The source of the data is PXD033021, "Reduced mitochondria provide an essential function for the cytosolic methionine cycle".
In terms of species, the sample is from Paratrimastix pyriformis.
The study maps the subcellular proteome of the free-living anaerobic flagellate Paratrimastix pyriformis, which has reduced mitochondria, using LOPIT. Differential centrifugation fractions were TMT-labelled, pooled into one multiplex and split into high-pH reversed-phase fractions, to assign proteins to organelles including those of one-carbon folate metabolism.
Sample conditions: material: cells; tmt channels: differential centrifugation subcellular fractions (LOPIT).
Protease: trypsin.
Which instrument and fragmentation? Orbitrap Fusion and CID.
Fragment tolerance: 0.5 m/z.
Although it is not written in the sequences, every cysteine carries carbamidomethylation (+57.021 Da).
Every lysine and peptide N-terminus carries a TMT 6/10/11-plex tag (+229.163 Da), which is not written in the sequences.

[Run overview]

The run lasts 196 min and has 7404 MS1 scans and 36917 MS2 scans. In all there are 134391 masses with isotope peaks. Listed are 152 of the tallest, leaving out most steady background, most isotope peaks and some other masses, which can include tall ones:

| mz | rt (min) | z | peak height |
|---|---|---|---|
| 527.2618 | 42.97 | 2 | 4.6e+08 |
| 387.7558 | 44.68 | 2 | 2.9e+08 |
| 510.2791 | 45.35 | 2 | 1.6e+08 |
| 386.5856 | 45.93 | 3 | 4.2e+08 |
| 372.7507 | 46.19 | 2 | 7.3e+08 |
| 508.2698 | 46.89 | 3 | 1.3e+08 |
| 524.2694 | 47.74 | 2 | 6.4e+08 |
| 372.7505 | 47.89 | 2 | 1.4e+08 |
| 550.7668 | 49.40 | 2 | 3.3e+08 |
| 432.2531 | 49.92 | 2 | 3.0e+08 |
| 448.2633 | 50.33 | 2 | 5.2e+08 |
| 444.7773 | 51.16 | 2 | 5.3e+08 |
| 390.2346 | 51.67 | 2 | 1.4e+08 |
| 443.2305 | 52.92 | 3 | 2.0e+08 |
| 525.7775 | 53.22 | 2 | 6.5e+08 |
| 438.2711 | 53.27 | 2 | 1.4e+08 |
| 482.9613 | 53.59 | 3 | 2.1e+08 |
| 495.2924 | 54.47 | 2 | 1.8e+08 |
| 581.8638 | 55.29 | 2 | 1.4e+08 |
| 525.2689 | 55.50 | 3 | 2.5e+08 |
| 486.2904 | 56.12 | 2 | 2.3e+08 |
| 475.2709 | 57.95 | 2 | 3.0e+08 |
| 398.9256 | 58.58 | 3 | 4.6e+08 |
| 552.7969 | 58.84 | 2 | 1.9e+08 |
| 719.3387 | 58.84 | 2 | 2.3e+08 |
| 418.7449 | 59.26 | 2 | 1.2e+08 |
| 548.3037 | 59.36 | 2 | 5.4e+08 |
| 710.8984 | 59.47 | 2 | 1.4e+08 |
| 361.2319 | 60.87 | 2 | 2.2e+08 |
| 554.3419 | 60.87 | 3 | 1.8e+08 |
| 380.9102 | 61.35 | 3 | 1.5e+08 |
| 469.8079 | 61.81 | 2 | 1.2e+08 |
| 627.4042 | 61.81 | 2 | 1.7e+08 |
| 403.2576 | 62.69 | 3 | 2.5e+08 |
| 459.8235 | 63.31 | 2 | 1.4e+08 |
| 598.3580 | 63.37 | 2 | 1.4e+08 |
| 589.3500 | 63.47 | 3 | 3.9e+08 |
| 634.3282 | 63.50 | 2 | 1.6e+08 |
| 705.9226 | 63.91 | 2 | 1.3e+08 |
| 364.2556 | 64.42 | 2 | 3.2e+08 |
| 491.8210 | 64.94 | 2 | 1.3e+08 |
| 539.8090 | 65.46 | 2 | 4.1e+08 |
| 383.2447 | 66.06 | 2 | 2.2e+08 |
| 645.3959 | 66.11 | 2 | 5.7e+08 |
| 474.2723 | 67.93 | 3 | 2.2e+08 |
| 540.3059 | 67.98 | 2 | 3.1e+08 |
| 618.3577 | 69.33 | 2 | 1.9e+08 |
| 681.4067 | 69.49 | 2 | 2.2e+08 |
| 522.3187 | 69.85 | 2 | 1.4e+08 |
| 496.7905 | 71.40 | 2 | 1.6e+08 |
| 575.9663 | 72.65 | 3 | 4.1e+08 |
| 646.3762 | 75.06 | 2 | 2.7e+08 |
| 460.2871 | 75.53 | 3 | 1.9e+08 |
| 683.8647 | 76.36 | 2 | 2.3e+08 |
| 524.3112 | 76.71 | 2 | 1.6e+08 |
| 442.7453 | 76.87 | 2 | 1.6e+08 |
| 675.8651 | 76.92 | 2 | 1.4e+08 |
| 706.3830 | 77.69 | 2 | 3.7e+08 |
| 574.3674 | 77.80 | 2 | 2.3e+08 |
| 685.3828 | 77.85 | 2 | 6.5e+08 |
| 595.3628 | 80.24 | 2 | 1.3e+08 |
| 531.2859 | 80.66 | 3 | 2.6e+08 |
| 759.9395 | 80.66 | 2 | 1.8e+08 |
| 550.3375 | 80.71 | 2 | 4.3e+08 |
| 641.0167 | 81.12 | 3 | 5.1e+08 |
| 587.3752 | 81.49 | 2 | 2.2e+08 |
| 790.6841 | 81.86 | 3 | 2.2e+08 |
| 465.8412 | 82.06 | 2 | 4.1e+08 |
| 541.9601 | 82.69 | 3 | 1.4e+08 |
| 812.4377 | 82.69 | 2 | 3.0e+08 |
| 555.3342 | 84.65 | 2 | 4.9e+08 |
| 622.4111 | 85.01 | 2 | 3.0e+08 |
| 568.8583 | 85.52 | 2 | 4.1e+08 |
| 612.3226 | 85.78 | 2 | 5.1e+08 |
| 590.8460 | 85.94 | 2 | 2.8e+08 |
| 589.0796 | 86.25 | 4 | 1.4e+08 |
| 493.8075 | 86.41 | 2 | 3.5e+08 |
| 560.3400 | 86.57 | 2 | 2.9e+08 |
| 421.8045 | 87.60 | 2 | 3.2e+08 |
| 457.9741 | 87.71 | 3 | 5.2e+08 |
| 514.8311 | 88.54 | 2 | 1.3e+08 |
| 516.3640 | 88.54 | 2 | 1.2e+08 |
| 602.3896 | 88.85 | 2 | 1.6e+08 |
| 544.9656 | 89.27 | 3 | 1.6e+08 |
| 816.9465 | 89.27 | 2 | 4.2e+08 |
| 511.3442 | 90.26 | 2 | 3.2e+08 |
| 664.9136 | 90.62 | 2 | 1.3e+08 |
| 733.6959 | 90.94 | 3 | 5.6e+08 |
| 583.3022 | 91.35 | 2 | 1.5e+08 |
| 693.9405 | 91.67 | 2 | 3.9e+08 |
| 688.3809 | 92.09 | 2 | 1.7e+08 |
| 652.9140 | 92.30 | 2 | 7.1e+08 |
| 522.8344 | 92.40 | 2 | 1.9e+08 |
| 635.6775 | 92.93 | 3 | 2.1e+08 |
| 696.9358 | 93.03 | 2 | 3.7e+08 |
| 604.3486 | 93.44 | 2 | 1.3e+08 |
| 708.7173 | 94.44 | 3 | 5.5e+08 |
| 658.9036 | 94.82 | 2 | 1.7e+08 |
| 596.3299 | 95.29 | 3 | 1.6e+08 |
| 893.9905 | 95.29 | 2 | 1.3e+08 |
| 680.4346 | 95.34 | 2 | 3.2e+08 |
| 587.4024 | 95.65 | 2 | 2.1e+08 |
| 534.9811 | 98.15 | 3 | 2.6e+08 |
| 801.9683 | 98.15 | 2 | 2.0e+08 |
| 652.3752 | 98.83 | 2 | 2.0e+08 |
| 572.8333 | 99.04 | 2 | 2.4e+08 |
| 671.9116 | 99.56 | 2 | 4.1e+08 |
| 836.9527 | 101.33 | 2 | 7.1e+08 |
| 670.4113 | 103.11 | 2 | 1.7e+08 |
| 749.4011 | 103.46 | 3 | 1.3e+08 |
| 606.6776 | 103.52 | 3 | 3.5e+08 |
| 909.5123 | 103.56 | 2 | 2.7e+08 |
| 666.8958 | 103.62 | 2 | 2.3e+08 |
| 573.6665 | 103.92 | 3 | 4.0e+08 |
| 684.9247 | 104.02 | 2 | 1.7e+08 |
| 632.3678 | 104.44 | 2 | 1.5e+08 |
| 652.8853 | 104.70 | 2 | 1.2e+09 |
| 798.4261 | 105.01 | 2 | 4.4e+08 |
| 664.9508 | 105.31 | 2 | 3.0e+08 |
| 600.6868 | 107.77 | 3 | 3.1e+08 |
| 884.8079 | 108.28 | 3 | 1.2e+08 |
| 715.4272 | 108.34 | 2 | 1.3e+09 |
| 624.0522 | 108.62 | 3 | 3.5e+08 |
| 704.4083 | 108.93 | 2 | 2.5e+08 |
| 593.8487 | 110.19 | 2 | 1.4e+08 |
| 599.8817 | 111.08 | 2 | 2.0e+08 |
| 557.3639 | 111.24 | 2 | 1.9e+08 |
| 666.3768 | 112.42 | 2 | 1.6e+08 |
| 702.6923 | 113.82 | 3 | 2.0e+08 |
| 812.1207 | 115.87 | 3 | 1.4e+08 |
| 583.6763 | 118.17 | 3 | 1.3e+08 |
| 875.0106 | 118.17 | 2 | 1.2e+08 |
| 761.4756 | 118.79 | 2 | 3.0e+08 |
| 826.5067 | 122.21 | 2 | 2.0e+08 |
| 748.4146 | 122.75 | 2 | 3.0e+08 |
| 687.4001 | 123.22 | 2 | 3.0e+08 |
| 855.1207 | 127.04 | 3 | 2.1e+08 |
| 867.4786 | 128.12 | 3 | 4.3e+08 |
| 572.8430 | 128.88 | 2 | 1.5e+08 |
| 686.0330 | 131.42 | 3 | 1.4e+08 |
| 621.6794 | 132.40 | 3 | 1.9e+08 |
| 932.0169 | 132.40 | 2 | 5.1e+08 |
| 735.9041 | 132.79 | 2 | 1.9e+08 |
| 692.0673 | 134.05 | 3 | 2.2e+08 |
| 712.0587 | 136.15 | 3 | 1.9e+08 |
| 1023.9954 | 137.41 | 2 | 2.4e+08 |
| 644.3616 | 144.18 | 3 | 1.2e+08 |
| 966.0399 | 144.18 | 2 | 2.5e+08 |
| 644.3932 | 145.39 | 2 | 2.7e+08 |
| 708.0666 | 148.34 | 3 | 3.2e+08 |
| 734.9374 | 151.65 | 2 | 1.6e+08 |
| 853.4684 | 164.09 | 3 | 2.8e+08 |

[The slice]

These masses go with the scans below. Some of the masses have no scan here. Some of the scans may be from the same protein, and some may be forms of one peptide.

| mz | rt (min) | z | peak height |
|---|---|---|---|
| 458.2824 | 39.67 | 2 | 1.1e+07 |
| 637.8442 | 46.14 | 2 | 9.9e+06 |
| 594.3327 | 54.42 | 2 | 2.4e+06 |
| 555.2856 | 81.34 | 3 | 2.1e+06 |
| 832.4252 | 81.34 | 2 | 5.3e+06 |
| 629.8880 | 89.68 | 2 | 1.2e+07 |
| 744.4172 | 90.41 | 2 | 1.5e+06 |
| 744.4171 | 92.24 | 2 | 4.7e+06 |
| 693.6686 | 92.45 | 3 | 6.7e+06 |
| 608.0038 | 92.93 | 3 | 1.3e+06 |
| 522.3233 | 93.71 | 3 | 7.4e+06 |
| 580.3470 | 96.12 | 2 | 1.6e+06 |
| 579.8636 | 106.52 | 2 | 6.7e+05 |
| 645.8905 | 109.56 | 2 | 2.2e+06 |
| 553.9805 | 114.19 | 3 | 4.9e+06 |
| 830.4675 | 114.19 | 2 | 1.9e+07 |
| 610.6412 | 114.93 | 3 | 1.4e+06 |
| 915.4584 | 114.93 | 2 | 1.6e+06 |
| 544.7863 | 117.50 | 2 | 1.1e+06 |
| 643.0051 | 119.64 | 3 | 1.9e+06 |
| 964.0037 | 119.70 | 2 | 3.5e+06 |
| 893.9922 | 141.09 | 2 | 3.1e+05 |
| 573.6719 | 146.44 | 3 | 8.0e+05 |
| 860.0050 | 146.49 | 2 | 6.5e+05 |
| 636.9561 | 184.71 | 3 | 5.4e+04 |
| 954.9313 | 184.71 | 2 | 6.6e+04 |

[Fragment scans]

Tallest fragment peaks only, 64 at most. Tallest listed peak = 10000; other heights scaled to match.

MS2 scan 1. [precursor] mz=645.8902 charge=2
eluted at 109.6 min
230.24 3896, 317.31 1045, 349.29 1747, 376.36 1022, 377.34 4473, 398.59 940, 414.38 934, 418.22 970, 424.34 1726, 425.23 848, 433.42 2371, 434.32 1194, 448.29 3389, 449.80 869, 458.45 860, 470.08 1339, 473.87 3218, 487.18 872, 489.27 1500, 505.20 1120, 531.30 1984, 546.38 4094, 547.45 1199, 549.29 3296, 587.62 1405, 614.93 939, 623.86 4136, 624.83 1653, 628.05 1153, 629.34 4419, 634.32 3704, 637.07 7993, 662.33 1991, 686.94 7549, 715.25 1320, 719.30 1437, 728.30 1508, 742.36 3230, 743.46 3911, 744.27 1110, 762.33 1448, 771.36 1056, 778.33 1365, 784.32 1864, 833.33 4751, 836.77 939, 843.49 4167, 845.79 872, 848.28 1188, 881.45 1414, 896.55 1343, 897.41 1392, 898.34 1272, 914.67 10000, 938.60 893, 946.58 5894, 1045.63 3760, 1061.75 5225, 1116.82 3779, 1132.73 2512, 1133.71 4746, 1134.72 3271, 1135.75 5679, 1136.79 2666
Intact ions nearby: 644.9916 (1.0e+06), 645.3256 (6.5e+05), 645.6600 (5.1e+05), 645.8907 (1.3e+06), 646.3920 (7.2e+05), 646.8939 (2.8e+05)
Putative peptide: FATIGNLVAR, very strong, 99%
Protein: Uncharacterized protein (PAPYR_10154, A0ABQ8U6N1)
Fragment ions: a1 = 349.29, b1 = 377.34, b2 = 448.29, y4 = 458.45, b3-H2O = 531.30, b3 = 549.29, y6 = 629.34, precursor-H2O++ = 637.07, b4 = 662.33, b5 = 719.30, y7 = 742.36, b6 = 833.33, y8 = 843.49, y9-H2O = 896.55, y9 = 914.67, b7 = 946.58, b8 = 1045.63, b9 = 1116.82

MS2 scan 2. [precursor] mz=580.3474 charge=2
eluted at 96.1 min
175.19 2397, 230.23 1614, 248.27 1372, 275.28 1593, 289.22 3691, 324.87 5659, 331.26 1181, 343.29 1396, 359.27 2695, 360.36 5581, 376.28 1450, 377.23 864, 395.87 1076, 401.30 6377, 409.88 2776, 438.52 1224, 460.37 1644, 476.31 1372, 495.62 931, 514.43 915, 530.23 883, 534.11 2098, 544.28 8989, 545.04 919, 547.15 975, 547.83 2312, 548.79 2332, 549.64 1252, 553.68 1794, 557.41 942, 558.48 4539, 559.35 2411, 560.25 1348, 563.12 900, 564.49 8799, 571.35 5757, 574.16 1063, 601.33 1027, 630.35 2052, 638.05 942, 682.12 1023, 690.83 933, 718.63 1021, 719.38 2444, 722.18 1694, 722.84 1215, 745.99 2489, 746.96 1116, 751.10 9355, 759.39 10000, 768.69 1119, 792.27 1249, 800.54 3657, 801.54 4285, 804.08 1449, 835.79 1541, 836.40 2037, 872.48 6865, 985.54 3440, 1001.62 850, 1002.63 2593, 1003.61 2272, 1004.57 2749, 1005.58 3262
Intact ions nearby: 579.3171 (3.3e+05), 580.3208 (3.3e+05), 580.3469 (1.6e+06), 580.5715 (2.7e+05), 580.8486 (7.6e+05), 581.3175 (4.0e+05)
Putative peptide: ETVAELLR, very strong, 99%
Protein: EF hand protein (PAPYR_4565, A0ABQ8UJW3)
Fragment ions: y1 = 175.19, a1 = 331.26, b1 = 359.27, y3 = 401.30, b2 = 460.37, y4 = 530.23, b3 = 559.35, precursor-H2O++ = 571.35, y5 = 601.33, b4 = 630.35, b5 = 759.39, y7 = 801.54, b6 = 872.48, b7 = 985.54

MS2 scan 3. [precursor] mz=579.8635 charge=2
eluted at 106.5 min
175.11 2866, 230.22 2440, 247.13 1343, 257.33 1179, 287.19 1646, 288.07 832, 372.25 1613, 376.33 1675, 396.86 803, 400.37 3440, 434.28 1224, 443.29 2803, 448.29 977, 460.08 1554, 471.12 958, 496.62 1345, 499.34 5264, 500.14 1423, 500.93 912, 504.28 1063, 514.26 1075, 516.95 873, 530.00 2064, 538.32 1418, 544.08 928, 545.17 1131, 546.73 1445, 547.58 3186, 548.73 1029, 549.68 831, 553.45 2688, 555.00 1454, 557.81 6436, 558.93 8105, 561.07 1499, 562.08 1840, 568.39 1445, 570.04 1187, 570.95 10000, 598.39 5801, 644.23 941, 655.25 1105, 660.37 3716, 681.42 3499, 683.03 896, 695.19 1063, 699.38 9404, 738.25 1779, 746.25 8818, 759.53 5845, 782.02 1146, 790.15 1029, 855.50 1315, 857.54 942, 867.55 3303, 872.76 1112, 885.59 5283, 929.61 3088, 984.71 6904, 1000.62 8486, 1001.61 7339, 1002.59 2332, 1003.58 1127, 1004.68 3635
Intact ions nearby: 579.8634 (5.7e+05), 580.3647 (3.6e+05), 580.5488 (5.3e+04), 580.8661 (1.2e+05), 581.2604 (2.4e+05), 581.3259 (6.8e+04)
Putative peptide: GLVVTWVR, very strong, 99%
Protein: Tyrosine-protein kinase ephrin type A/B receptor-like domain-containing protein (PAPYR_10090, A0ABQ8U6M8)
Fragment ions: y1 = 175.11, b1 = 287.19, a2 = 372.25, b2 = 400.37, y3-NH3 = 443.29, y3 = 460.08, b3 = 499.34, b3 isotope = 500.14, precursor-H2O++ = 570.95, b4 = 598.39, y5 = 660.37, b5-H2O = 681.42, b5 = 699.38, y6 = 759.53, y7-NH3 = 855.50, b6-H2O = 867.55, b6 = 885.59, b7 = 984.71

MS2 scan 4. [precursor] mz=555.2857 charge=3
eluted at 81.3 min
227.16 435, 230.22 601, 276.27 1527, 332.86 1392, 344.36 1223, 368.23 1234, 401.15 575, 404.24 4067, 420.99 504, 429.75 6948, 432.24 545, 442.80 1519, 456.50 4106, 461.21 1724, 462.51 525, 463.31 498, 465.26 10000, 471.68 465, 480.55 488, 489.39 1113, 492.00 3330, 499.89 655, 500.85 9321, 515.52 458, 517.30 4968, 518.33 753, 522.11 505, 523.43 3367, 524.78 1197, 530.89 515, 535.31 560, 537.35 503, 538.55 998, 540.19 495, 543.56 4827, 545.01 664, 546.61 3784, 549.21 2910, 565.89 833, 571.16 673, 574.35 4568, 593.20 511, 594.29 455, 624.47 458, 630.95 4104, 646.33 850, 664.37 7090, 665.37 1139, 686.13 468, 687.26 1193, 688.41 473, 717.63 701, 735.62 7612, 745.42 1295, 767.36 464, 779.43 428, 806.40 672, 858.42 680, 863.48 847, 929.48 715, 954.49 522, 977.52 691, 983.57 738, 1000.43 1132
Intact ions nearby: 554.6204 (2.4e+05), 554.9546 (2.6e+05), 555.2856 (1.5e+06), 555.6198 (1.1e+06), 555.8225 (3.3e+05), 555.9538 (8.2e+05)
Putative peptide: ACPENGAAFLQTR, very strong, 99%
Protein: Uncharacterized protein (PAPYR_10154, A0ABQ8U6N1)
Fragment ions: y2 = 276.27, y5++ = 332.86, b4++ = 344.36, y6++ = 368.23, y3 = 404.24, b6++ = 429.75, y8++ = 432.24, b7-H2O++ = 456.50, b2 = 461.21, b7++ = 465.26, y9++ = 489.39, b8-H2O++ = 492.00, b8++ = 500.85, y4 = 517.30, y4 isotope = 518.33, b3-H2O = 540.19, precursor-H2O+++ = 549.21, b9++ = 574.35, b10++ = 630.95, y5-H2O = 646.33, y5 = 664.37, y5 isotope = 665.37, b4 = 687.26, b4 isotope = 688.41, b12++ = 745.42, y7 = 806.40, b6 = 858.42, y8 = 863.48, b7 = 929.48, y9 = 977.52, b8 = 1000.43

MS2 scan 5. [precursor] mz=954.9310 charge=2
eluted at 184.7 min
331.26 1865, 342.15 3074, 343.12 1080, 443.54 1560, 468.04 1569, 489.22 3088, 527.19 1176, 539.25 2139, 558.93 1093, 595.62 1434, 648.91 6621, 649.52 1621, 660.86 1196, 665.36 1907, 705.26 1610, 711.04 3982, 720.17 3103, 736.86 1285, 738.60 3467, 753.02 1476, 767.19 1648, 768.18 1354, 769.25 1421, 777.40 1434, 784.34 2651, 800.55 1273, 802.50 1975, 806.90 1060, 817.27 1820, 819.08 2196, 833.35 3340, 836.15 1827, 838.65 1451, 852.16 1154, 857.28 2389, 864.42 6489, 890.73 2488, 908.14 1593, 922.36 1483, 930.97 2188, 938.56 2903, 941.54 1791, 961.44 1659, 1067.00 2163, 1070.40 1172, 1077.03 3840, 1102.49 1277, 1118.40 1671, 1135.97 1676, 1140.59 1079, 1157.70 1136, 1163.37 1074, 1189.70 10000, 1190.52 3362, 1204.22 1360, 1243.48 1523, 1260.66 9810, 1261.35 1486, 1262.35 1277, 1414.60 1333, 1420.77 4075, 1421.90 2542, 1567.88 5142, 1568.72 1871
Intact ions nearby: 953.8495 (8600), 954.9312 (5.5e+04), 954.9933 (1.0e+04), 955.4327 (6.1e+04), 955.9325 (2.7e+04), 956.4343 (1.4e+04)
Putative peptide: TEWMLADLACFCY, very strong, 99%
Protein: Fatty acyl-CoA synthetase A (PAPYR_5123, A0ABQ8UKW5)
Fragment ions: b1 = 331.26, y2 = 342.15, y3 = 489.22, y4 = 648.91, y5 = 720.17, b4 = 777.40, y6 = 833.35, b5 = 890.73, b6 = 961.44, b8 = 1189.70, b8 isotope = 1190.52, b9 = 1260.66, b10 = 1420.77, b10 isotope = 1421.90, b11 = 1567.88, b11 isotope = 1568.72

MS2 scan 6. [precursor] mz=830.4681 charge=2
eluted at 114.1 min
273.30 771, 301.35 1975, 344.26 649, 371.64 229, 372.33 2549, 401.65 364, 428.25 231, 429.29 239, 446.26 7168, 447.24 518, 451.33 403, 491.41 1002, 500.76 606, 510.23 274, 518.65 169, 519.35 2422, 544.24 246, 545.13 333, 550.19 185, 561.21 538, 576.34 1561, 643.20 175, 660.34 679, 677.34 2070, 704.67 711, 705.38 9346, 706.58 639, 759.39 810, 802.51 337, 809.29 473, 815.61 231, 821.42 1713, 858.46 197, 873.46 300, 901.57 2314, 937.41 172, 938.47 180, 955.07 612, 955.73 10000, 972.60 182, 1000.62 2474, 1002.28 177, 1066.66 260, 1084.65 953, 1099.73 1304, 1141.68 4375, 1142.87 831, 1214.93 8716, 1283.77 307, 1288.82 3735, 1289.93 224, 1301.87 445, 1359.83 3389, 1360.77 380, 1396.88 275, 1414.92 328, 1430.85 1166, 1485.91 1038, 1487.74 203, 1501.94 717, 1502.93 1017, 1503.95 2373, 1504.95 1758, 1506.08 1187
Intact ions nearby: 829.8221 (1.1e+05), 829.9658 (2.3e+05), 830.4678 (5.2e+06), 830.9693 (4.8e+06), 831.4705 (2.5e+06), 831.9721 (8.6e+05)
Putative peptide: AAFGEPVVVDSLAR, very strong, 99%
Protein: Uncharacterized protein (PAPYR_10154, A0ABQ8U6N1)
Fragment ions: a1 = 273.30, b1 = 301.35, a2 = 344.26, b2 = 372.33, y4-H2O = 428.25, y4-NH3 = 429.29, y4 = 446.26, y4 isotope = 447.24, a3 = 491.41, b3 = 519.35, b4 = 576.34, y6 = 660.34, a5 = 677.34, b5 = 705.38, b5 isotope = 706.58, y7 = 759.39, b6 = 802.51, precursor-H2O++ = 821.42, b7 = 901.57, y9 = 955.73, b8 = 1000.62, y10-H2O = 1066.66, y10 = 1084.65, b9 = 1099.73, y11 = 1141.68, y11 isotope = 1142.87, b10 = 1214.93, b11-H2O = 1283.77, y12 = 1288.82, y12 isotope = 1289.93, b11 = 1301.87, y13 = 1359.83, y13 isotope = 1360.77, b12-H2O = 1396.88, b12 = 1414.92, b13 = 1485.91

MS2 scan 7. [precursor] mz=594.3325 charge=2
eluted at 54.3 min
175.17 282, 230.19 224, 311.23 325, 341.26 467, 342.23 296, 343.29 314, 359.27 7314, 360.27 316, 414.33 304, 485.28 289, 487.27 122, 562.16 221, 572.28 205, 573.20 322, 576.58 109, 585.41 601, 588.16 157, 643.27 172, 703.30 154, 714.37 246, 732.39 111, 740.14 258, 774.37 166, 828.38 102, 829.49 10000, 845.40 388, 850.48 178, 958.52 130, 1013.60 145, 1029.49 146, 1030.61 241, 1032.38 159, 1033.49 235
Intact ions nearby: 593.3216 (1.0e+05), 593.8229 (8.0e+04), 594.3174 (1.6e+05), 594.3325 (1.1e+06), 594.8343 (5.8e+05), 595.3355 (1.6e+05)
Putative peptide: LAASAADPSR, very strong, 99%
Protein: Uncharacterized protein (PAPYR_10154, A0ABQ8U6N1)
Fragment ions: y1 = 175.17, y3-H2O = 341.26, b1 = 343.29, y3 = 359.27, y3 isotope = 360.27, b2 = 414.33, b3 = 485.28, b4 = 572.28, precursor-H2O++ = 585.41, b6 = 714.37, b7 = 829.49, y9 = 845.40, b9 = 1013.60

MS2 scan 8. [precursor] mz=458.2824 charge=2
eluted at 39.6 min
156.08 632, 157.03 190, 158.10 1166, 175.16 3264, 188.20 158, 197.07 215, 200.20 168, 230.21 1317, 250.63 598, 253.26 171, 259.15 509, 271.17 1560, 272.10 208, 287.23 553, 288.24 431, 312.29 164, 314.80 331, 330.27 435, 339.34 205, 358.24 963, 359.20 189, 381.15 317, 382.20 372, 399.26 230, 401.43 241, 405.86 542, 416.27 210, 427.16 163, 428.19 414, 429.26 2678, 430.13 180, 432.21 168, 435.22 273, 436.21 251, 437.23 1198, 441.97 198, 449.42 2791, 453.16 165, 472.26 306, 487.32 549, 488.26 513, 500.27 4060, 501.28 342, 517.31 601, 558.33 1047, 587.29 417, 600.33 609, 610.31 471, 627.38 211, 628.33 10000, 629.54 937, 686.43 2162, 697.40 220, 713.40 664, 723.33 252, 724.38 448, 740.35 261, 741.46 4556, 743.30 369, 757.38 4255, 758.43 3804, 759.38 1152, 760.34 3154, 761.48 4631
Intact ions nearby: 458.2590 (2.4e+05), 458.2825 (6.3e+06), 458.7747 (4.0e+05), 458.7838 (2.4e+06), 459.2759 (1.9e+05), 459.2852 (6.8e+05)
Putative peptide: GAAAQLR, very strong, 99%
Protein: Fatty acyl-CoA synthetase A (PAPYR_5123, A0ABQ8UKW5)
Fragment ions: y1-NH3 = 158.10, y1 = 175.16, a1 = 259.15, y2-NH3 = 271.17, b1 = 287.23, y2 = 288.24, a2 = 330.27, b2 = 358.24, b2 isotope = 359.20, y3-NH3 = 399.26, y3 = 416.27, b3 = 429.26, b3 isotope = 430.13, precursor-H2O++ = 449.42, y4 = 487.32, b4 = 500.27, b4 isotope = 501.28, y5 = 558.33, a5 = 600.33, b5-H2O = 610.31, b5 = 628.33, b6-NH3 = 724.38, b6 = 741.46

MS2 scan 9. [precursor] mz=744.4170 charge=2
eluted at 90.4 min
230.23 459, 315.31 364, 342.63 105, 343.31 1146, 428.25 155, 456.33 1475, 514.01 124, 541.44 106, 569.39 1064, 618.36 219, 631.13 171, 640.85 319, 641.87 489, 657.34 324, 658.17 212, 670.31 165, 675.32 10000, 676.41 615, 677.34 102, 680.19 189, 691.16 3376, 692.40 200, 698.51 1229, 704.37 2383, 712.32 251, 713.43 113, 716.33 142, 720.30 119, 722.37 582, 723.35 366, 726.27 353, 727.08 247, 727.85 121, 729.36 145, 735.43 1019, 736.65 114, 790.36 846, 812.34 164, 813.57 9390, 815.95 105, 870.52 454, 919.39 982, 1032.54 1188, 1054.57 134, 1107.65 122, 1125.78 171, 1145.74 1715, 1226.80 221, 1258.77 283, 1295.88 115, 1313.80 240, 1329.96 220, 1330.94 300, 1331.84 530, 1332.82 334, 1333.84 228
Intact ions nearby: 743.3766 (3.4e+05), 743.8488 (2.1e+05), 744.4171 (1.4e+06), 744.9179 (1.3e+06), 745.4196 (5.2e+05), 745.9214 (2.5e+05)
Putative peptide: LLIEN(+0.98)GPSATSR, very strong, 99%
Protein: Uncharacterized protein (PAPYR_10154, A0ABQ8U6N1)
Fragment ions: a1 = 315.31, b1 = 343.31, b2 = 456.33, a3 = 541.44, b3 = 569.39, y6 = 618.36, y7-H2O = 657.34, y7 = 675.32, y7 isotope = 676.41, b4 = 698.51, precursor-H2O++ = 735.43, y8 = 790.36, b5 = 813.57, b6 = 870.52, y9 = 919.39, y10 = 1032.54, b8 = 1054.57, b9-H2O = 1107.65, y11 = 1145.74, b10 = 1226.80, b11 = 1313.80

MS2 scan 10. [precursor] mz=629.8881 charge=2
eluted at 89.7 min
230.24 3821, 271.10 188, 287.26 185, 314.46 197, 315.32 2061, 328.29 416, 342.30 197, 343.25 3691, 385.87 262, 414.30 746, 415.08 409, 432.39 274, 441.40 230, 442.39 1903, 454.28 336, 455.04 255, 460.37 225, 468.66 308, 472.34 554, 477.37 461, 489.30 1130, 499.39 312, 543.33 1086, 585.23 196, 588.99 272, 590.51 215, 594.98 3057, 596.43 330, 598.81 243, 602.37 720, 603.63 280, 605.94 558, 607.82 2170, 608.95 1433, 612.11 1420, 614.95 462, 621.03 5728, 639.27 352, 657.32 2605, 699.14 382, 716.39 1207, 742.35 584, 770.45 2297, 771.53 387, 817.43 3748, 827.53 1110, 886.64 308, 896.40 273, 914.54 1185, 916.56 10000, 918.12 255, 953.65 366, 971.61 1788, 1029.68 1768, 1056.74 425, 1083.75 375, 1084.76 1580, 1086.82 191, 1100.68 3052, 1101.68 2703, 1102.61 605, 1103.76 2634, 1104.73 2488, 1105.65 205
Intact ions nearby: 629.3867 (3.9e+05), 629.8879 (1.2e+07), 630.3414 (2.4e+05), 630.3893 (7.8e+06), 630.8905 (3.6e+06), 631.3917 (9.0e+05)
Putative peptide: IVTNIGSGLR, very strong, 99%
Protein: Fatty acyl-CoA synthetase A (PAPYR_5123, A0ABQ8UKW5)
Fragment ions: a1 = 315.32, y3-NH3 = 328.29, b1 = 343.25, y4 = 432.39, b2 = 442.39, y5-NH3 = 472.34, y5 = 489.30, b3 = 543.33, y6 = 602.37, precursor-H2O++ = 621.03, b4 = 657.32, y7 = 716.39, b5 = 770.45, b5 isotope = 771.53, y8 = 817.43, b6 = 827.53, a7 = 886.64, b7 = 914.54, y9 = 916.56, b8-H2O = 953.65, b8 = 971.61, a9 = 1056.74, b9 = 1084.76

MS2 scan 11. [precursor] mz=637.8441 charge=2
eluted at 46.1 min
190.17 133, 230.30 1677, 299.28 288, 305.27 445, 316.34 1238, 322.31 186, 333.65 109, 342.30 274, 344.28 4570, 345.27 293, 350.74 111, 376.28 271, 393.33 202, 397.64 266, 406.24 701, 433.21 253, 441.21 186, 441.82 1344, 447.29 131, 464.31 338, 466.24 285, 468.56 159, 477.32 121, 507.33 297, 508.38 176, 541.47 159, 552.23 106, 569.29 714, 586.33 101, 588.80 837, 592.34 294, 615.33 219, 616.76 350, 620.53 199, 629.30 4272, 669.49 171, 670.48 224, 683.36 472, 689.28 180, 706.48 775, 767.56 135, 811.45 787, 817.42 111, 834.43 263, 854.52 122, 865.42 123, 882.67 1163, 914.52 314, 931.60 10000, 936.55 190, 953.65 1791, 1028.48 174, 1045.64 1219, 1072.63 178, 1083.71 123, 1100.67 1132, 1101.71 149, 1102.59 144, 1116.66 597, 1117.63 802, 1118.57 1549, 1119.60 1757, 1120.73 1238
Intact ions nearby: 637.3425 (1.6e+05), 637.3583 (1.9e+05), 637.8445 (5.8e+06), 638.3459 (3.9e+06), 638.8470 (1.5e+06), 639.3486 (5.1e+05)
Putative peptide: NPQNQAAFR, very strong, 99%
Protein: Uncharacterized protein (PAPYR_10154, A0ABQ8U6N1)
Fragment ions: y2-NH3 = 305.27, a1 = 316.34, y2 = 322.31, b1 = 344.28, y3-NH3 = 376.28, y3 = 393.33, y4 = 464.31, y8++ = 466.24, b3 = 569.29, y5 = 592.34, precursor-H2O++ = 629.30, b4 = 683.36, y6 = 706.48, b5 = 811.45, y7 = 834.43, b6 = 882.67, y8-NH3 = 914.52, y8 = 931.60, b7 = 953.65, b8 = 1100.67, b8 isotope = 1101.71

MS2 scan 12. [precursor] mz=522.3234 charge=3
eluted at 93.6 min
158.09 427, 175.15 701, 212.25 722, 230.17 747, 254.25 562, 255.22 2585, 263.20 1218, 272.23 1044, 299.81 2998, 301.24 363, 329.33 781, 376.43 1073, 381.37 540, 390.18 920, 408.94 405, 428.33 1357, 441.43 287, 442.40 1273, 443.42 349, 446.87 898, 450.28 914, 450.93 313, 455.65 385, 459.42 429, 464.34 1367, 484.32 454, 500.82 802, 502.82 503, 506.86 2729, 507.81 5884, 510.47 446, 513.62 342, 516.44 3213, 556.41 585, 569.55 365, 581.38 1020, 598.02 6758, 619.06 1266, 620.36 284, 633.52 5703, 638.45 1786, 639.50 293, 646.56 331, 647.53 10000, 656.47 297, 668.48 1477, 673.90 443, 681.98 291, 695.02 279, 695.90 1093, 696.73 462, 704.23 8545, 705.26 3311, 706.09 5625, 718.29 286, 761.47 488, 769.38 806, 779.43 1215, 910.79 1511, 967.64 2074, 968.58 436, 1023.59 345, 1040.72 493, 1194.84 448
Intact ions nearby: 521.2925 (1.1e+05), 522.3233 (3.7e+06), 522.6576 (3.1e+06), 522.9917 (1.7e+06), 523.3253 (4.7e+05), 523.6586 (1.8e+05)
Putative peptide: VLRPTMLPGVPR, very strong, 99%
Protein: Fatty acyl-CoA synthetase A (PAPYR_5123, A0ABQ8UKW5)
Fragment ions: y1-NH3 = 158.09, y1 = 175.15, y2-H2O = 254.25, y2-NH3 = 255.22, y5++ = 263.20, y2 = 272.23, b3++ = 299.81, a1 = 301.24, b1 = 329.33, y4 = 428.33, b2 = 442.40, b2 isotope = 443.42, b6++ = 464.34, y9++ = 484.32, precursor-H2O+++ = 516.44, b8++ = 569.55, b3-NH3 = 581.38, b9++ = 598.02, y11++ = 619.06, y6 = 638.45, y6 isotope = 639.50, b10++ = 647.53, b11++ = 695.90, y7 = 769.38, y9 = 967.64, y9 isotope = 968.58, b7 = 1040.72, b9 = 1194.84

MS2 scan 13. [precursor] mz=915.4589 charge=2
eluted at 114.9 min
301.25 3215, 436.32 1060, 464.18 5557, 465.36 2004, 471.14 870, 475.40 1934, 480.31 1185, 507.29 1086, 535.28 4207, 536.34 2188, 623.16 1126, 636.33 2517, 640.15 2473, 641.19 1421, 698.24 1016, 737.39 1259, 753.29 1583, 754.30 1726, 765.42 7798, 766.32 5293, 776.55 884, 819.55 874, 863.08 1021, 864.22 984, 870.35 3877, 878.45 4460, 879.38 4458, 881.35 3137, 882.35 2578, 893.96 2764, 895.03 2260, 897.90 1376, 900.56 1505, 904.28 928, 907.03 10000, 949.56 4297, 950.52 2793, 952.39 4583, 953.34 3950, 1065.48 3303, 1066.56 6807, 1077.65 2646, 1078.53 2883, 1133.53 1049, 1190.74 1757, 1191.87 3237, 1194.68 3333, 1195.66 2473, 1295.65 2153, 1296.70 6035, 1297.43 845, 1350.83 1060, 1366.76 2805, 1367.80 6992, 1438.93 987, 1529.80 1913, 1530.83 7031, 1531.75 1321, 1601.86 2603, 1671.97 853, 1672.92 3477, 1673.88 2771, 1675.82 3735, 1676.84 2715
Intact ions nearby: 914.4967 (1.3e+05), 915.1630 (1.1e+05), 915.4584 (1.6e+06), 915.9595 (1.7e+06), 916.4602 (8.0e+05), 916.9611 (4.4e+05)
Putative peptide: AYATELAQLCSSMR, very strong, 99%
Protein: Fatty acyl-CoA synthetase A (PAPYR_5123, A0ABQ8UKW5)
Fragment ions: b1 = 301.25, a2 = 436.32, b2 = 464.18, b2 isotope = 465.36, y4 = 480.31, a3 = 507.29, b3 = 535.28, y5-NH3 = 623.16, b4 = 636.33, y5 = 640.15, a5 = 737.39, y6 = 753.29, b5 = 765.42, b6 = 878.45, y7 = 881.35, b7 = 949.56, b7 isotope = 950.52, y8 = 952.39, y9 = 1065.48, b8 = 1077.65, b9 = 1190.74, y10 = 1194.68, y10 isotope = 1195.66, y11 = 1295.65, y12 = 1366.76, y13 = 1529.80

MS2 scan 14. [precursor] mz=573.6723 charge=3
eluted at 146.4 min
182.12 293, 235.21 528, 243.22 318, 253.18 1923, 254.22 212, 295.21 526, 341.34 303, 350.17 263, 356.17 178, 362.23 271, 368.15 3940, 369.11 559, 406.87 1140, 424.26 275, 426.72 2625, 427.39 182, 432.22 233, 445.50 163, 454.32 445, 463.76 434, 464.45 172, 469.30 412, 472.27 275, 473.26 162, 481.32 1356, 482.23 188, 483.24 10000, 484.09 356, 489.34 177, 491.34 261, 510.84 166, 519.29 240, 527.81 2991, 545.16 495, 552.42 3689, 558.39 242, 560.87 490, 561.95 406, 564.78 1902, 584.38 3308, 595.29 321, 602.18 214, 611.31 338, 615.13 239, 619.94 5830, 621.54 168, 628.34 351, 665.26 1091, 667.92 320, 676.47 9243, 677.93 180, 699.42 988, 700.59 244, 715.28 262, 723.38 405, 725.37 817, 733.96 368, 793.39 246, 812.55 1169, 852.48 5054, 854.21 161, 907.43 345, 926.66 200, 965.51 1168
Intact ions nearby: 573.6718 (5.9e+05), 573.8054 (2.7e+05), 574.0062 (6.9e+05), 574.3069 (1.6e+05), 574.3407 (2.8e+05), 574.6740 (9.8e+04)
Putative peptide: ALLTAINQLAIDPH, very strong, 99%
Protein: Uncharacterized protein (PAPYR_10154, A0ABQ8U6N1)
Fragment ions: y2-H2O = 235.21, y2 = 253.18, y3 = 368.15, y3 isotope = 369.11, b6++ = 406.87, y8++ = 454.32, y4 = 481.32, y4 isotope = 482.23, b8++ = 527.81, y5 = 552.42, b9++ = 584.38, b10++ = 619.94, b4 = 628.34, y6 = 665.26, b11++ = 676.47, b5 = 699.42, b5 isotope = 700.59, b12-H2O++ or b12-NH3++ = 725.37, b12++ = 733.96, y7 = 793.39, b6 = 812.55, y8 = 907.43, b7 = 926.66

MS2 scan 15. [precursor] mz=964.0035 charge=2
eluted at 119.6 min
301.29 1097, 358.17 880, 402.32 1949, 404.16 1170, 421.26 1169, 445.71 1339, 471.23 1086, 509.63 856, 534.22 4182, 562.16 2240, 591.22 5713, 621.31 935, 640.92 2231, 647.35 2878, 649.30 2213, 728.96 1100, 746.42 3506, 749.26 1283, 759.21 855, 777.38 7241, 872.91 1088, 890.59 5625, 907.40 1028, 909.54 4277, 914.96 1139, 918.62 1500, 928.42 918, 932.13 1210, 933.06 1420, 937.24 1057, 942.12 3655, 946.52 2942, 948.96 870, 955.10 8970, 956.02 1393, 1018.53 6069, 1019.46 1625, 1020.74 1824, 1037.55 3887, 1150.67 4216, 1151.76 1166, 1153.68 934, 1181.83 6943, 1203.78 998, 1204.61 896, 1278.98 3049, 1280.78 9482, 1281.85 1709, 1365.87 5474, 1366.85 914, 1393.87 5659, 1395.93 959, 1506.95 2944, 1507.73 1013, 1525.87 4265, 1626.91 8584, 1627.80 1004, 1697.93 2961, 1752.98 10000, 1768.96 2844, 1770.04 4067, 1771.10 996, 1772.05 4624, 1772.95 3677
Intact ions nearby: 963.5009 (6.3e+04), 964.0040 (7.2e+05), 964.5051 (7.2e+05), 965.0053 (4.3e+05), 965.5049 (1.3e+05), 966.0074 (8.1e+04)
Putative peptide: ATCSQLQYVILMDR, very strong, 99%
Protein: Fatty acyl-CoA synthetase A (PAPYR_5123, A0ABQ8UKW5)
Fragment ions: b1 = 301.29, b2 = 402.32, y3-NH3 = 404.16, y3 = 421.26, y4 or a3 = 534.22, b3 = 562.16, a4 = 621.31, y5 = 647.35, b4 = 649.30, y6 = 746.42, b5 = 777.38, b6 = 890.59, y7 = 909.54, precursor-H2O++ = 955.10, b7 = 1018.53, b7 isotope = 1019.46, y8 = 1037.55, y9 = 1150.67, y9 isotope = 1151.76, a8 = 1153.68, b8 = 1181.83, y10 = 1278.98, b9 = 1280.78, b9 isotope = 1281.85, y11 = 1365.87, y11 isotope = 1366.85, b10 = 1393.87, b11 = 1506.95, y12 = 1525.87, y13 = 1626.91, y13 isotope = 1627.80, b13 = 1752.98

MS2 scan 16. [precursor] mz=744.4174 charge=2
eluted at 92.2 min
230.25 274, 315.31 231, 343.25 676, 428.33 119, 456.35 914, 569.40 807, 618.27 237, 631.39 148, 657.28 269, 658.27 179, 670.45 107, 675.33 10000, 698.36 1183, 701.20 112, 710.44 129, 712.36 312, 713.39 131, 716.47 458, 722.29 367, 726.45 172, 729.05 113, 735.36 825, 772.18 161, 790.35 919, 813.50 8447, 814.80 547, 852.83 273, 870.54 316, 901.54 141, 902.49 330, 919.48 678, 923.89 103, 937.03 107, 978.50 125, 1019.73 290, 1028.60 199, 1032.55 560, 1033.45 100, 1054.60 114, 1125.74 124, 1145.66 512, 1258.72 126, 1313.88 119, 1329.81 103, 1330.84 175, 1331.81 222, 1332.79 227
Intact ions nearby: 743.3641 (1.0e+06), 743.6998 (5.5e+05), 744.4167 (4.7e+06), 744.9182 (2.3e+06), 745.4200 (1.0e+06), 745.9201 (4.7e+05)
Same precursor as scan 9, but 2 min later. Recurring here: scan 9's b6, b8, y6, y7, y8, y9, y10 and y11.
Putative peptide: LLIEN(+0.98)GPSATSR, very strong, 99%
Protein: Uncharacterized protein (PAPYR_10154, A0ABQ8U6N1)
Fragment ions: a1 = 315.31, b1 = 343.25, a2 = 428.33, b2 = 456.35, b3 = 569.40, y6 = 618.27, y7-H2O = 657.28, y7 = 675.33, b4 = 698.36, precursor-H2O++ = 735.36, y8 = 790.35, b5 = 813.50, b6 = 870.54, y9-NH3 = 902.49, y9 = 919.48, y10 = 1032.55, y10 isotope = 1033.45, b8 = 1054.60, y11 = 1145.66

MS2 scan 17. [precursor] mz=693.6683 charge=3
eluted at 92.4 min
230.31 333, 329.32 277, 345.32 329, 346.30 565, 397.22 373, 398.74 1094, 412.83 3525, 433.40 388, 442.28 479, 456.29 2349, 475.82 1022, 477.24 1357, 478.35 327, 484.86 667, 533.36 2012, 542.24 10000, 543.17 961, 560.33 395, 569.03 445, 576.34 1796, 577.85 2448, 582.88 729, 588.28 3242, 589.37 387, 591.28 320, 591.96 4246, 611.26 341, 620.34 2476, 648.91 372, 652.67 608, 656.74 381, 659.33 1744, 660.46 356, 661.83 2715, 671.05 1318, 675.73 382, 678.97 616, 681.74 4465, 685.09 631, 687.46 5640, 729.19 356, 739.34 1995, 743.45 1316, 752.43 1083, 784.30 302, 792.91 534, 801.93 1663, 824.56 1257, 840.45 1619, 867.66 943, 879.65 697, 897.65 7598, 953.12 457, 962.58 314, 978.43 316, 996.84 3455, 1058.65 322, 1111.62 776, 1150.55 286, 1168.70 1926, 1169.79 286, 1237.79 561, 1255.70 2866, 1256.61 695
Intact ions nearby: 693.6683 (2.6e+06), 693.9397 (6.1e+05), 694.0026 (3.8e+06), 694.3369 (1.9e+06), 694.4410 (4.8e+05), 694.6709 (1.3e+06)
Putative peptide: DGWVHSGDVGTYVMGNR, very strong, 99%
Protein: Fatty acyl-CoA synthetase A (PAPYR_5123, A0ABQ8UKW5)
Fragment ions: y3-NH3 = 329.32, b1 = 345.32, y3 = 346.30, b5++ = 412.83, b6++ = 456.29, y4 = 477.24, y4 isotope = 478.35, b7++ = 484.86, b8-H2O++ = 533.36, b8++ = 542.24, y5 = 576.34, b9-H2O++ = 582.88, b3 = 588.28, b3 isotope = 589.37, b9++ = 591.96, b10++ = 620.34, b11-H2O++ = 661.83, b11++ = 671.05, b4 = 687.46, y6 = 739.34, b12-H2O++ = 743.45, b12++ = 752.43, b13++ = 801.93, b5 = 824.56, y7 = 840.45, b14++ = 867.66, y8 = 897.65, b16++ = 953.12, y9 = 996.84, y10 = 1111.62, y11 = 1168.70, y11 isotope = 1169.79, y12 = 1255.70, y12 isotope = 1256.61

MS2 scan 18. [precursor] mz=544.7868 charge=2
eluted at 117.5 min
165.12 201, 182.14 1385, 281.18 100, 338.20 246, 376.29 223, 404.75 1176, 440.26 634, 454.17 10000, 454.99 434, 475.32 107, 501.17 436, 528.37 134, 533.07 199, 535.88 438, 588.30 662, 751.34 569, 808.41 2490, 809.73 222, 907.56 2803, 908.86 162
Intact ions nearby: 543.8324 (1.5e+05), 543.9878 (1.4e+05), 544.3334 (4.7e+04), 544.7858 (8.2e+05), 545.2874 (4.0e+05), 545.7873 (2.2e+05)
Putative peptide: NMIYGVY, very strong, 99%
Protein: Fatty acyl-CoA synthetase A (PAPYR_5123, A0ABQ8UKW5)
Fragment ions: y1-NH3 = 165.12, y1 = 182.14, y2 = 281.18, y3 = 338.20, b2 = 475.32, y4 = 501.17, precursor-H2O++ = 535.88, b3 = 588.30, b4 = 751.34, b5 = 808.41, b6 = 907.56

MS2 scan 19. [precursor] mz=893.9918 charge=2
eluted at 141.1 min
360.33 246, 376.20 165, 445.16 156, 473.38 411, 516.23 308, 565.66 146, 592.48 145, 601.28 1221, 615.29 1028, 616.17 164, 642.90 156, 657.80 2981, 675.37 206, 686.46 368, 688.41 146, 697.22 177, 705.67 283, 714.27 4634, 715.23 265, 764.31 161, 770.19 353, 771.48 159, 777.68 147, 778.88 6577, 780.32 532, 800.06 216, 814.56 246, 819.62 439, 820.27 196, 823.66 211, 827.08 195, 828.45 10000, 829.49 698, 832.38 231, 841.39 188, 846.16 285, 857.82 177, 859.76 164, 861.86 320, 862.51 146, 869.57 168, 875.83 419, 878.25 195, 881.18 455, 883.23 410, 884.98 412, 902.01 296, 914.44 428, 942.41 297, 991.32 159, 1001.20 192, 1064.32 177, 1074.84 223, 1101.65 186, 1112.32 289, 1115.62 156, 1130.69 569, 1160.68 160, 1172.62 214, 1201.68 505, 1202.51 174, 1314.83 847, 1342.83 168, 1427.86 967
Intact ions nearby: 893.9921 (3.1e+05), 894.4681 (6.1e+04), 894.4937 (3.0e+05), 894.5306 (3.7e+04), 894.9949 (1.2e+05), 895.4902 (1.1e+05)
Putative peptide: SQAVANNSEALIEVL, very strong, 99%
Protein: Uncharacterized protein (PAPYR_10154, A0ABQ8U6N1)
Fragment ions: y3 = 360.33, y4 = 473.38, b3 = 516.23, b4 = 615.29, b4 isotope = 616.17, y6 = 657.80, b5 = 686.46, precursor-H2O++ = 884.98, b7 = 914.44, b9 = 1130.69, y11 = 1172.62, b10 = 1201.68, b10 isotope = 1202.51, b11 = 1314.83, b12 = 1427.86

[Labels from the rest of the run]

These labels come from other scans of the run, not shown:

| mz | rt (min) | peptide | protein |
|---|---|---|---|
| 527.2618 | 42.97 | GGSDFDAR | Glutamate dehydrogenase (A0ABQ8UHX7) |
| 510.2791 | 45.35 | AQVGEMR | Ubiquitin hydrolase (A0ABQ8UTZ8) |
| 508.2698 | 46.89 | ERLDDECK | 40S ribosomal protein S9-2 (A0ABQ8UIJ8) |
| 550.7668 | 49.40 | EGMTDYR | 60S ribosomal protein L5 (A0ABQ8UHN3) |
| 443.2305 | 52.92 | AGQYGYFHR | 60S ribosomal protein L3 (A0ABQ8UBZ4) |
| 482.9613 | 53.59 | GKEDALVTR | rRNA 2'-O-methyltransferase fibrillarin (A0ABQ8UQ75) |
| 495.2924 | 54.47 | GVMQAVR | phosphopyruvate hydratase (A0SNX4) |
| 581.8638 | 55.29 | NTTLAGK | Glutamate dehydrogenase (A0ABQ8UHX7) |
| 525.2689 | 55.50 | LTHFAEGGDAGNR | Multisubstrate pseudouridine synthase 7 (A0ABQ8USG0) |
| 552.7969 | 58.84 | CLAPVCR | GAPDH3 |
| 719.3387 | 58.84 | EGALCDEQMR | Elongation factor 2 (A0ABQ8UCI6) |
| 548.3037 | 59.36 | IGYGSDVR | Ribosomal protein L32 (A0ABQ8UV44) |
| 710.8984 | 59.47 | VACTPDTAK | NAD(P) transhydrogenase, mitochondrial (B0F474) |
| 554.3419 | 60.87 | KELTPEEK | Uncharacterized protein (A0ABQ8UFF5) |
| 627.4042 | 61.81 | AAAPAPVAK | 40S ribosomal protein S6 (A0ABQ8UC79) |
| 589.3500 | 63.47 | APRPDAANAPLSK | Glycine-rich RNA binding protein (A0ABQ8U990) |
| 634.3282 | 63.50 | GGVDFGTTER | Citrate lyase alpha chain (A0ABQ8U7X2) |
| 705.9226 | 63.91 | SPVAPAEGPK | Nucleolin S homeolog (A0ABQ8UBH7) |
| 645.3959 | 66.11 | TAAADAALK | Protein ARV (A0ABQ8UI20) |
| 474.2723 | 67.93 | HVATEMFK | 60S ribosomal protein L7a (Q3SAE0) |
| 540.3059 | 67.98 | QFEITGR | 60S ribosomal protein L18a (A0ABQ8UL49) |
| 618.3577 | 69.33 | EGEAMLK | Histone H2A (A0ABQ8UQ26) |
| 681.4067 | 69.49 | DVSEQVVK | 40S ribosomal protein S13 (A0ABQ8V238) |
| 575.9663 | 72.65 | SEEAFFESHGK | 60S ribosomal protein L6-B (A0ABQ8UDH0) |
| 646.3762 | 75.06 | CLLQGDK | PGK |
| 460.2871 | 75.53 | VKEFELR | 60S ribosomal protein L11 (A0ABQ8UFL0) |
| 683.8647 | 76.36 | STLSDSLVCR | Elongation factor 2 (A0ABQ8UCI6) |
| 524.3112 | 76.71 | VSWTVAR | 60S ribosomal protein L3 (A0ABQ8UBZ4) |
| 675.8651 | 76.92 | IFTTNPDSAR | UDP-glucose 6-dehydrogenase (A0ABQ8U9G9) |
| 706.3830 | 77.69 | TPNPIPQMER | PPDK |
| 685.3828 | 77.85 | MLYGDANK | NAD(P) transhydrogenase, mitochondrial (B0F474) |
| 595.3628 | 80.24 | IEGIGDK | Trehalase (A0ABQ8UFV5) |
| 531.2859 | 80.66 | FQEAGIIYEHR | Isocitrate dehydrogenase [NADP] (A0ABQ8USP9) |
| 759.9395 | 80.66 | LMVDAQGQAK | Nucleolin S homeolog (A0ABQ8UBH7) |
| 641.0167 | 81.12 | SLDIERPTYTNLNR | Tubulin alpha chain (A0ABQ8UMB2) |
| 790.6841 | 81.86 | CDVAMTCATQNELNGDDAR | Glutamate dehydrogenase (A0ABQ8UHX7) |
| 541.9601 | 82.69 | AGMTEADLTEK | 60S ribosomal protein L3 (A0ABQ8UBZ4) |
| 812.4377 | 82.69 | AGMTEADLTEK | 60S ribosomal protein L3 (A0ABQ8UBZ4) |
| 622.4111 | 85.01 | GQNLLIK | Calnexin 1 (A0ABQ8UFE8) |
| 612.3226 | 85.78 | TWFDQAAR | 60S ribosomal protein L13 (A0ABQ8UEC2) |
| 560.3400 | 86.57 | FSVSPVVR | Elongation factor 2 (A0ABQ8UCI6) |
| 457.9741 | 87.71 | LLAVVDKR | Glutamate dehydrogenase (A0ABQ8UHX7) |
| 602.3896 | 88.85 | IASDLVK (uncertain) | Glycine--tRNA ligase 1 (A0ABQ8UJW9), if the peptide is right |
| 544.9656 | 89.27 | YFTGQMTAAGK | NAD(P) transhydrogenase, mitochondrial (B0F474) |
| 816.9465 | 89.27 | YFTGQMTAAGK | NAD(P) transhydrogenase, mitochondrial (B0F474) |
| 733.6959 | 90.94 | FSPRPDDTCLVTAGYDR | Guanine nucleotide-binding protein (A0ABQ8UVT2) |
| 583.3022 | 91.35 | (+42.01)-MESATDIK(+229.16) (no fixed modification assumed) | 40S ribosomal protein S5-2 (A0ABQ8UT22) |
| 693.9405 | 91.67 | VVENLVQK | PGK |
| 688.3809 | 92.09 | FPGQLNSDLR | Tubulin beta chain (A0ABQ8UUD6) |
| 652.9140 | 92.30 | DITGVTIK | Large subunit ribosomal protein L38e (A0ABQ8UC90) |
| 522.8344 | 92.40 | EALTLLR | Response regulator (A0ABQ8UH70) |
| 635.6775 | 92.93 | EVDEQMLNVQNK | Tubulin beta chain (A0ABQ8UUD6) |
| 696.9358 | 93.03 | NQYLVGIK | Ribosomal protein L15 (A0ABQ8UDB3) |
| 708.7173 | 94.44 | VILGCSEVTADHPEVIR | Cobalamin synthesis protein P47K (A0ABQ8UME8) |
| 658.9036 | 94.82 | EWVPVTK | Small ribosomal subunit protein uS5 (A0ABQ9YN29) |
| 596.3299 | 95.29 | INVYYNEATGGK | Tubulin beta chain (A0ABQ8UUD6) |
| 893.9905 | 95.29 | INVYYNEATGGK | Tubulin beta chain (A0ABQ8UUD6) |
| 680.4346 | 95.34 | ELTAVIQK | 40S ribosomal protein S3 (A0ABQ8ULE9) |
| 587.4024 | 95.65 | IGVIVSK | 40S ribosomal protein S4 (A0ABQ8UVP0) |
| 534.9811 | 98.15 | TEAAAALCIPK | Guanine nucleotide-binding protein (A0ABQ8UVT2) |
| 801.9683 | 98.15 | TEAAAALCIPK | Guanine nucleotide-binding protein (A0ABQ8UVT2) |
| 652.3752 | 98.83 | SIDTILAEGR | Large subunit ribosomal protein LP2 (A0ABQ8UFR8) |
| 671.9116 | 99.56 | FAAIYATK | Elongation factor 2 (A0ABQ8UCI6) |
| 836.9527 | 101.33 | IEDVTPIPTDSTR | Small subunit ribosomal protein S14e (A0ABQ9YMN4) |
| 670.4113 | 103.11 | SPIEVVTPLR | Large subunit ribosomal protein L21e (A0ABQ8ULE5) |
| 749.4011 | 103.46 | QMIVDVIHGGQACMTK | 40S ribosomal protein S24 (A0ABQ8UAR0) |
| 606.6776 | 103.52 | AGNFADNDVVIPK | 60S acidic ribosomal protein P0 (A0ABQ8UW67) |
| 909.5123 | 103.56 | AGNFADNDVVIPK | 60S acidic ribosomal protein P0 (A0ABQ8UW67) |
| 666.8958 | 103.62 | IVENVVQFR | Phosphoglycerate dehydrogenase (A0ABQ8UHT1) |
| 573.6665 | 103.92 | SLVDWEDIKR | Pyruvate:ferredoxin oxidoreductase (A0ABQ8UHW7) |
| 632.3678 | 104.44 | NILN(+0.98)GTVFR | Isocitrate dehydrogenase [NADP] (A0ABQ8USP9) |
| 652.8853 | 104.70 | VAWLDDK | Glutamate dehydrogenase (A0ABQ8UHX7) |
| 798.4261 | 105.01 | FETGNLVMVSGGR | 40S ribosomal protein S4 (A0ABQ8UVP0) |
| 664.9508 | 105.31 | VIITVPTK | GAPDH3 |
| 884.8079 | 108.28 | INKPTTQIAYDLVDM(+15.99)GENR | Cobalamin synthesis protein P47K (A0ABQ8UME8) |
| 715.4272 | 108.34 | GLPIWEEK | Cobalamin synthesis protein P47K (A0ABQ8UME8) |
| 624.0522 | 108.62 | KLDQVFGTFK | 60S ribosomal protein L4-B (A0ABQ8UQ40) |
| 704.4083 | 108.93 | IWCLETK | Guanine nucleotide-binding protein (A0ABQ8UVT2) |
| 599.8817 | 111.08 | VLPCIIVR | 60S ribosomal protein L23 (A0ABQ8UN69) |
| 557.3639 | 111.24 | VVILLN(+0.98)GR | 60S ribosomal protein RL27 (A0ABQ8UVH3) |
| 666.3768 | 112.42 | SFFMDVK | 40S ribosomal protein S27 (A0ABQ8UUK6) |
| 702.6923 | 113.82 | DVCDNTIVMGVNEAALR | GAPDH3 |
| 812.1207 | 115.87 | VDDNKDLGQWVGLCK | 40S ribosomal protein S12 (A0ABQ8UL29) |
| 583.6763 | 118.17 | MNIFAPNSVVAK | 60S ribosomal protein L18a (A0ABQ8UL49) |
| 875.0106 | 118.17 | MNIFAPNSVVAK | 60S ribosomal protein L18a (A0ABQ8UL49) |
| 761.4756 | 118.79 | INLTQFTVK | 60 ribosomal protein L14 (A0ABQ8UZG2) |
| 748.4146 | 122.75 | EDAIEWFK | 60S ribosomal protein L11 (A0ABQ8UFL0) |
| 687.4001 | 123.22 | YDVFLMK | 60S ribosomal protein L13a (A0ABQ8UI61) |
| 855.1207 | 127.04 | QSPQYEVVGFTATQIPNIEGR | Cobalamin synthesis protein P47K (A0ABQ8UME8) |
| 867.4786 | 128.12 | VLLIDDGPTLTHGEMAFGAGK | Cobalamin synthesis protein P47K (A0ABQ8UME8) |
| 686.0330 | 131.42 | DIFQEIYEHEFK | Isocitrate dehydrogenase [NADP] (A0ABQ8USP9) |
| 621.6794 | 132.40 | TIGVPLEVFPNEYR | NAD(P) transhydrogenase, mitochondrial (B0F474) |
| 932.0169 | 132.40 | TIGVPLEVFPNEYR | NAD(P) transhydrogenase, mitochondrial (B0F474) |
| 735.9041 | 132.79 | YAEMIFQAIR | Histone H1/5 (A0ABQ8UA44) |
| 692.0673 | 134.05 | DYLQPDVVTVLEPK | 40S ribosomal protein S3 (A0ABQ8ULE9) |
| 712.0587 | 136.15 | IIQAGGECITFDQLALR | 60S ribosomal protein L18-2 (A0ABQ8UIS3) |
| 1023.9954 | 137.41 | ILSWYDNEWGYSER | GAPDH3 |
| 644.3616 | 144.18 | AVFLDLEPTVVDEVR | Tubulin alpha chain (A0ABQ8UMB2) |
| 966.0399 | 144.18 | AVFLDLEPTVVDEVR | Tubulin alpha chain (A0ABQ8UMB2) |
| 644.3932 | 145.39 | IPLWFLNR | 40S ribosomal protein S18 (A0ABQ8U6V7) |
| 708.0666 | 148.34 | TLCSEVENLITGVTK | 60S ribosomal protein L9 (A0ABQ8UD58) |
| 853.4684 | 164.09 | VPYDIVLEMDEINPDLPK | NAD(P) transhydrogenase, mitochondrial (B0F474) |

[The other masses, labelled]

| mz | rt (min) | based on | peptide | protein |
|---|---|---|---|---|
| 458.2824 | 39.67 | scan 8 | GAAAQLR | Fatty acyl-CoA synthetase A (A0ABQ8UKW5) |
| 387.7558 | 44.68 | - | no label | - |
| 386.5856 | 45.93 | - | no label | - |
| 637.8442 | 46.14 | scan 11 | NPQNQAAFR | Uncharacterized protein (A0ABQ8U6N1) |
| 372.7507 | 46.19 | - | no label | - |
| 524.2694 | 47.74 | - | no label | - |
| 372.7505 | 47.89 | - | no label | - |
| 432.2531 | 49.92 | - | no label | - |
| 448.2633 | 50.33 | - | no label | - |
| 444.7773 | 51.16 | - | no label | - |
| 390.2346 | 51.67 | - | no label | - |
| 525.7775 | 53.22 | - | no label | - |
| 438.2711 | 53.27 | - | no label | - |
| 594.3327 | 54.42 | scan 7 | LAASAADPSR | Uncharacterized protein (A0ABQ8U6N1) |
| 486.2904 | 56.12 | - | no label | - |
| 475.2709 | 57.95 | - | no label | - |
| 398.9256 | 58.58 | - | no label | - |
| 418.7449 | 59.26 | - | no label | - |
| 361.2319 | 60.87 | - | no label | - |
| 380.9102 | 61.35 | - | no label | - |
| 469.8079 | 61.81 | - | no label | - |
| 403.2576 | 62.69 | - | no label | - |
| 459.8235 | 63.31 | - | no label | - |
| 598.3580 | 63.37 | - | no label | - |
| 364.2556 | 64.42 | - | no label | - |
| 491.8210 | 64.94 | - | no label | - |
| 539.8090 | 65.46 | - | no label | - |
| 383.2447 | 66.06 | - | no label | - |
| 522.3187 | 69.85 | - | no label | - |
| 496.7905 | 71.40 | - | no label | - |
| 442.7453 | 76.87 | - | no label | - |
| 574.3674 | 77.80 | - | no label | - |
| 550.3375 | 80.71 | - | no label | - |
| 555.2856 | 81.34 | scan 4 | ACPENGAAFLQTR | Uncharacterized protein (A0ABQ8U6N1) |
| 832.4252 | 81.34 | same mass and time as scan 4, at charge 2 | ACPENGAAFLQTR | Uncharacterized protein (A0ABQ8U6N1) |
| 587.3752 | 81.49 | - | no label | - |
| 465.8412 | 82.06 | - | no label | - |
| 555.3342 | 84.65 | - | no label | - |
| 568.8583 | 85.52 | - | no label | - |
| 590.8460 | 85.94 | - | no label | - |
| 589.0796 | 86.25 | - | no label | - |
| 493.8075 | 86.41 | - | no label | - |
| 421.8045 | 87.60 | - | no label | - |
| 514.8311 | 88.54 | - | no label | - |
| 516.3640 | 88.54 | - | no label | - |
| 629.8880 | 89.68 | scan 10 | IVTNIGSGLR | Fatty acyl-CoA synthetase A (A0ABQ8UKW5) |
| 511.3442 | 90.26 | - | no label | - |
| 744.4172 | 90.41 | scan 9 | LLIEN(+0.98)GPSATSR | Uncharacterized protein (A0ABQ8U6N1) |
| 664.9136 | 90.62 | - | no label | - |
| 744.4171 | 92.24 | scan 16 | LLIEN(+0.98)GPSATSR | Uncharacterized protein (A0ABQ8U6N1) |
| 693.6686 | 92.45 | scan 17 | DGWVHSGDVGTYVMGNR | Fatty acyl-CoA synthetase A (A0ABQ8UKW5) |
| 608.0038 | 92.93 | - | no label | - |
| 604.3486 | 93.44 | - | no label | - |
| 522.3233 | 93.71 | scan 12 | VLRPTMLPGVPR | Fatty acyl-CoA synthetase A (A0ABQ8UKW5) |
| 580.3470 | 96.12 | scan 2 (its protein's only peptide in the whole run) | ETVAELLR | EF hand protein (A0ABQ8UJW3) (rests on one peptide) |
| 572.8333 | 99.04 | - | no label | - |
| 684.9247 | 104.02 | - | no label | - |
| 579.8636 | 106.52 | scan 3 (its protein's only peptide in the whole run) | GLVVTWVR | Tyrosine-protein kinase ephrin type A/B receptor-like domain-containing protein (A0ABQ8U6M8) (rests on one peptide) |
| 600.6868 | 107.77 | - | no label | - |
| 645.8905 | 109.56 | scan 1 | FATIGNLVAR | Uncharacterized protein (A0ABQ8U6N1) |
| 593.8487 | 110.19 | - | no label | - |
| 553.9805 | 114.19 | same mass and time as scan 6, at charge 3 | AAFGEPVVVDSLAR | Uncharacterized protein (A0ABQ8U6N1) |
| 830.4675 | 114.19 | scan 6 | AAFGEPVVVDSLAR | Uncharacterized protein (A0ABQ8U6N1) |
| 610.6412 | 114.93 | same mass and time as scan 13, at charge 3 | AYATELAQLCSSMR | Fatty acyl-CoA synthetase A (A0ABQ8UKW5) |
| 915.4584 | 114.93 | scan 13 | AYATELAQLCSSMR | Fatty acyl-CoA synthetase A (A0ABQ8UKW5) |
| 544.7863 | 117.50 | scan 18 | NMIYGVY | Fatty acyl-CoA synthetase A (A0ABQ8UKW5) |
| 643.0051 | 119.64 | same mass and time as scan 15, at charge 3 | ATCSQLQYVILMDR | Fatty acyl-CoA synthetase A (A0ABQ8UKW5) |
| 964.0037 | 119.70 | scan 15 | ATCSQLQYVILMDR | Fatty acyl-CoA synthetase A (A0ABQ8UKW5) |
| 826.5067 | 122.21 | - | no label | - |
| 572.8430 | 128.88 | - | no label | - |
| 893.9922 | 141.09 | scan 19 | SQAVANNSEALIEVL | Uncharacterized protein (A0ABQ8U6N1) |
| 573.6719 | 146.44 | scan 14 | ALLTAINQLAIDPH | Uncharacterized protein (A0ABQ8U6N1) |
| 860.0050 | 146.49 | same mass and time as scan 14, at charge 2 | ALLTAINQLAIDPH | Uncharacterized protein (A0ABQ8U6N1) |
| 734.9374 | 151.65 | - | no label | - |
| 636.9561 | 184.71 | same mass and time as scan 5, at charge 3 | TEWMLADLACFCY | Fatty acyl-CoA synthetase A (A0ABQ8UKW5) |
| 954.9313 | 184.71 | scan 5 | TEWMLADLACFCY | Fatty acyl-CoA synthetase A (A0ABQ8UKW5) |

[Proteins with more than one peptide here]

- Scans 1, 4, 6, 7, 9, 11, 14, 16 and 19: 8 peptides of Uncharacterized protein (PAPYR_10154, A0ABQ8U6N1). These scans cover residues 71-85, 117-128, 198-221, 230-243, 278-296 and 331-343 of its 371 residues.
- Scans 5, 8, 10, 12, 13, 15, 17 and 18: 8 peptides of Fatty acyl-CoA synthetase A (PAPYR_5123, A0ABQ8UKW5). These scans cover residues 74-83, 101-113, 156-169, 232-238, 316-327, 525-541, 638-644 and 680-693 of its 706 residues.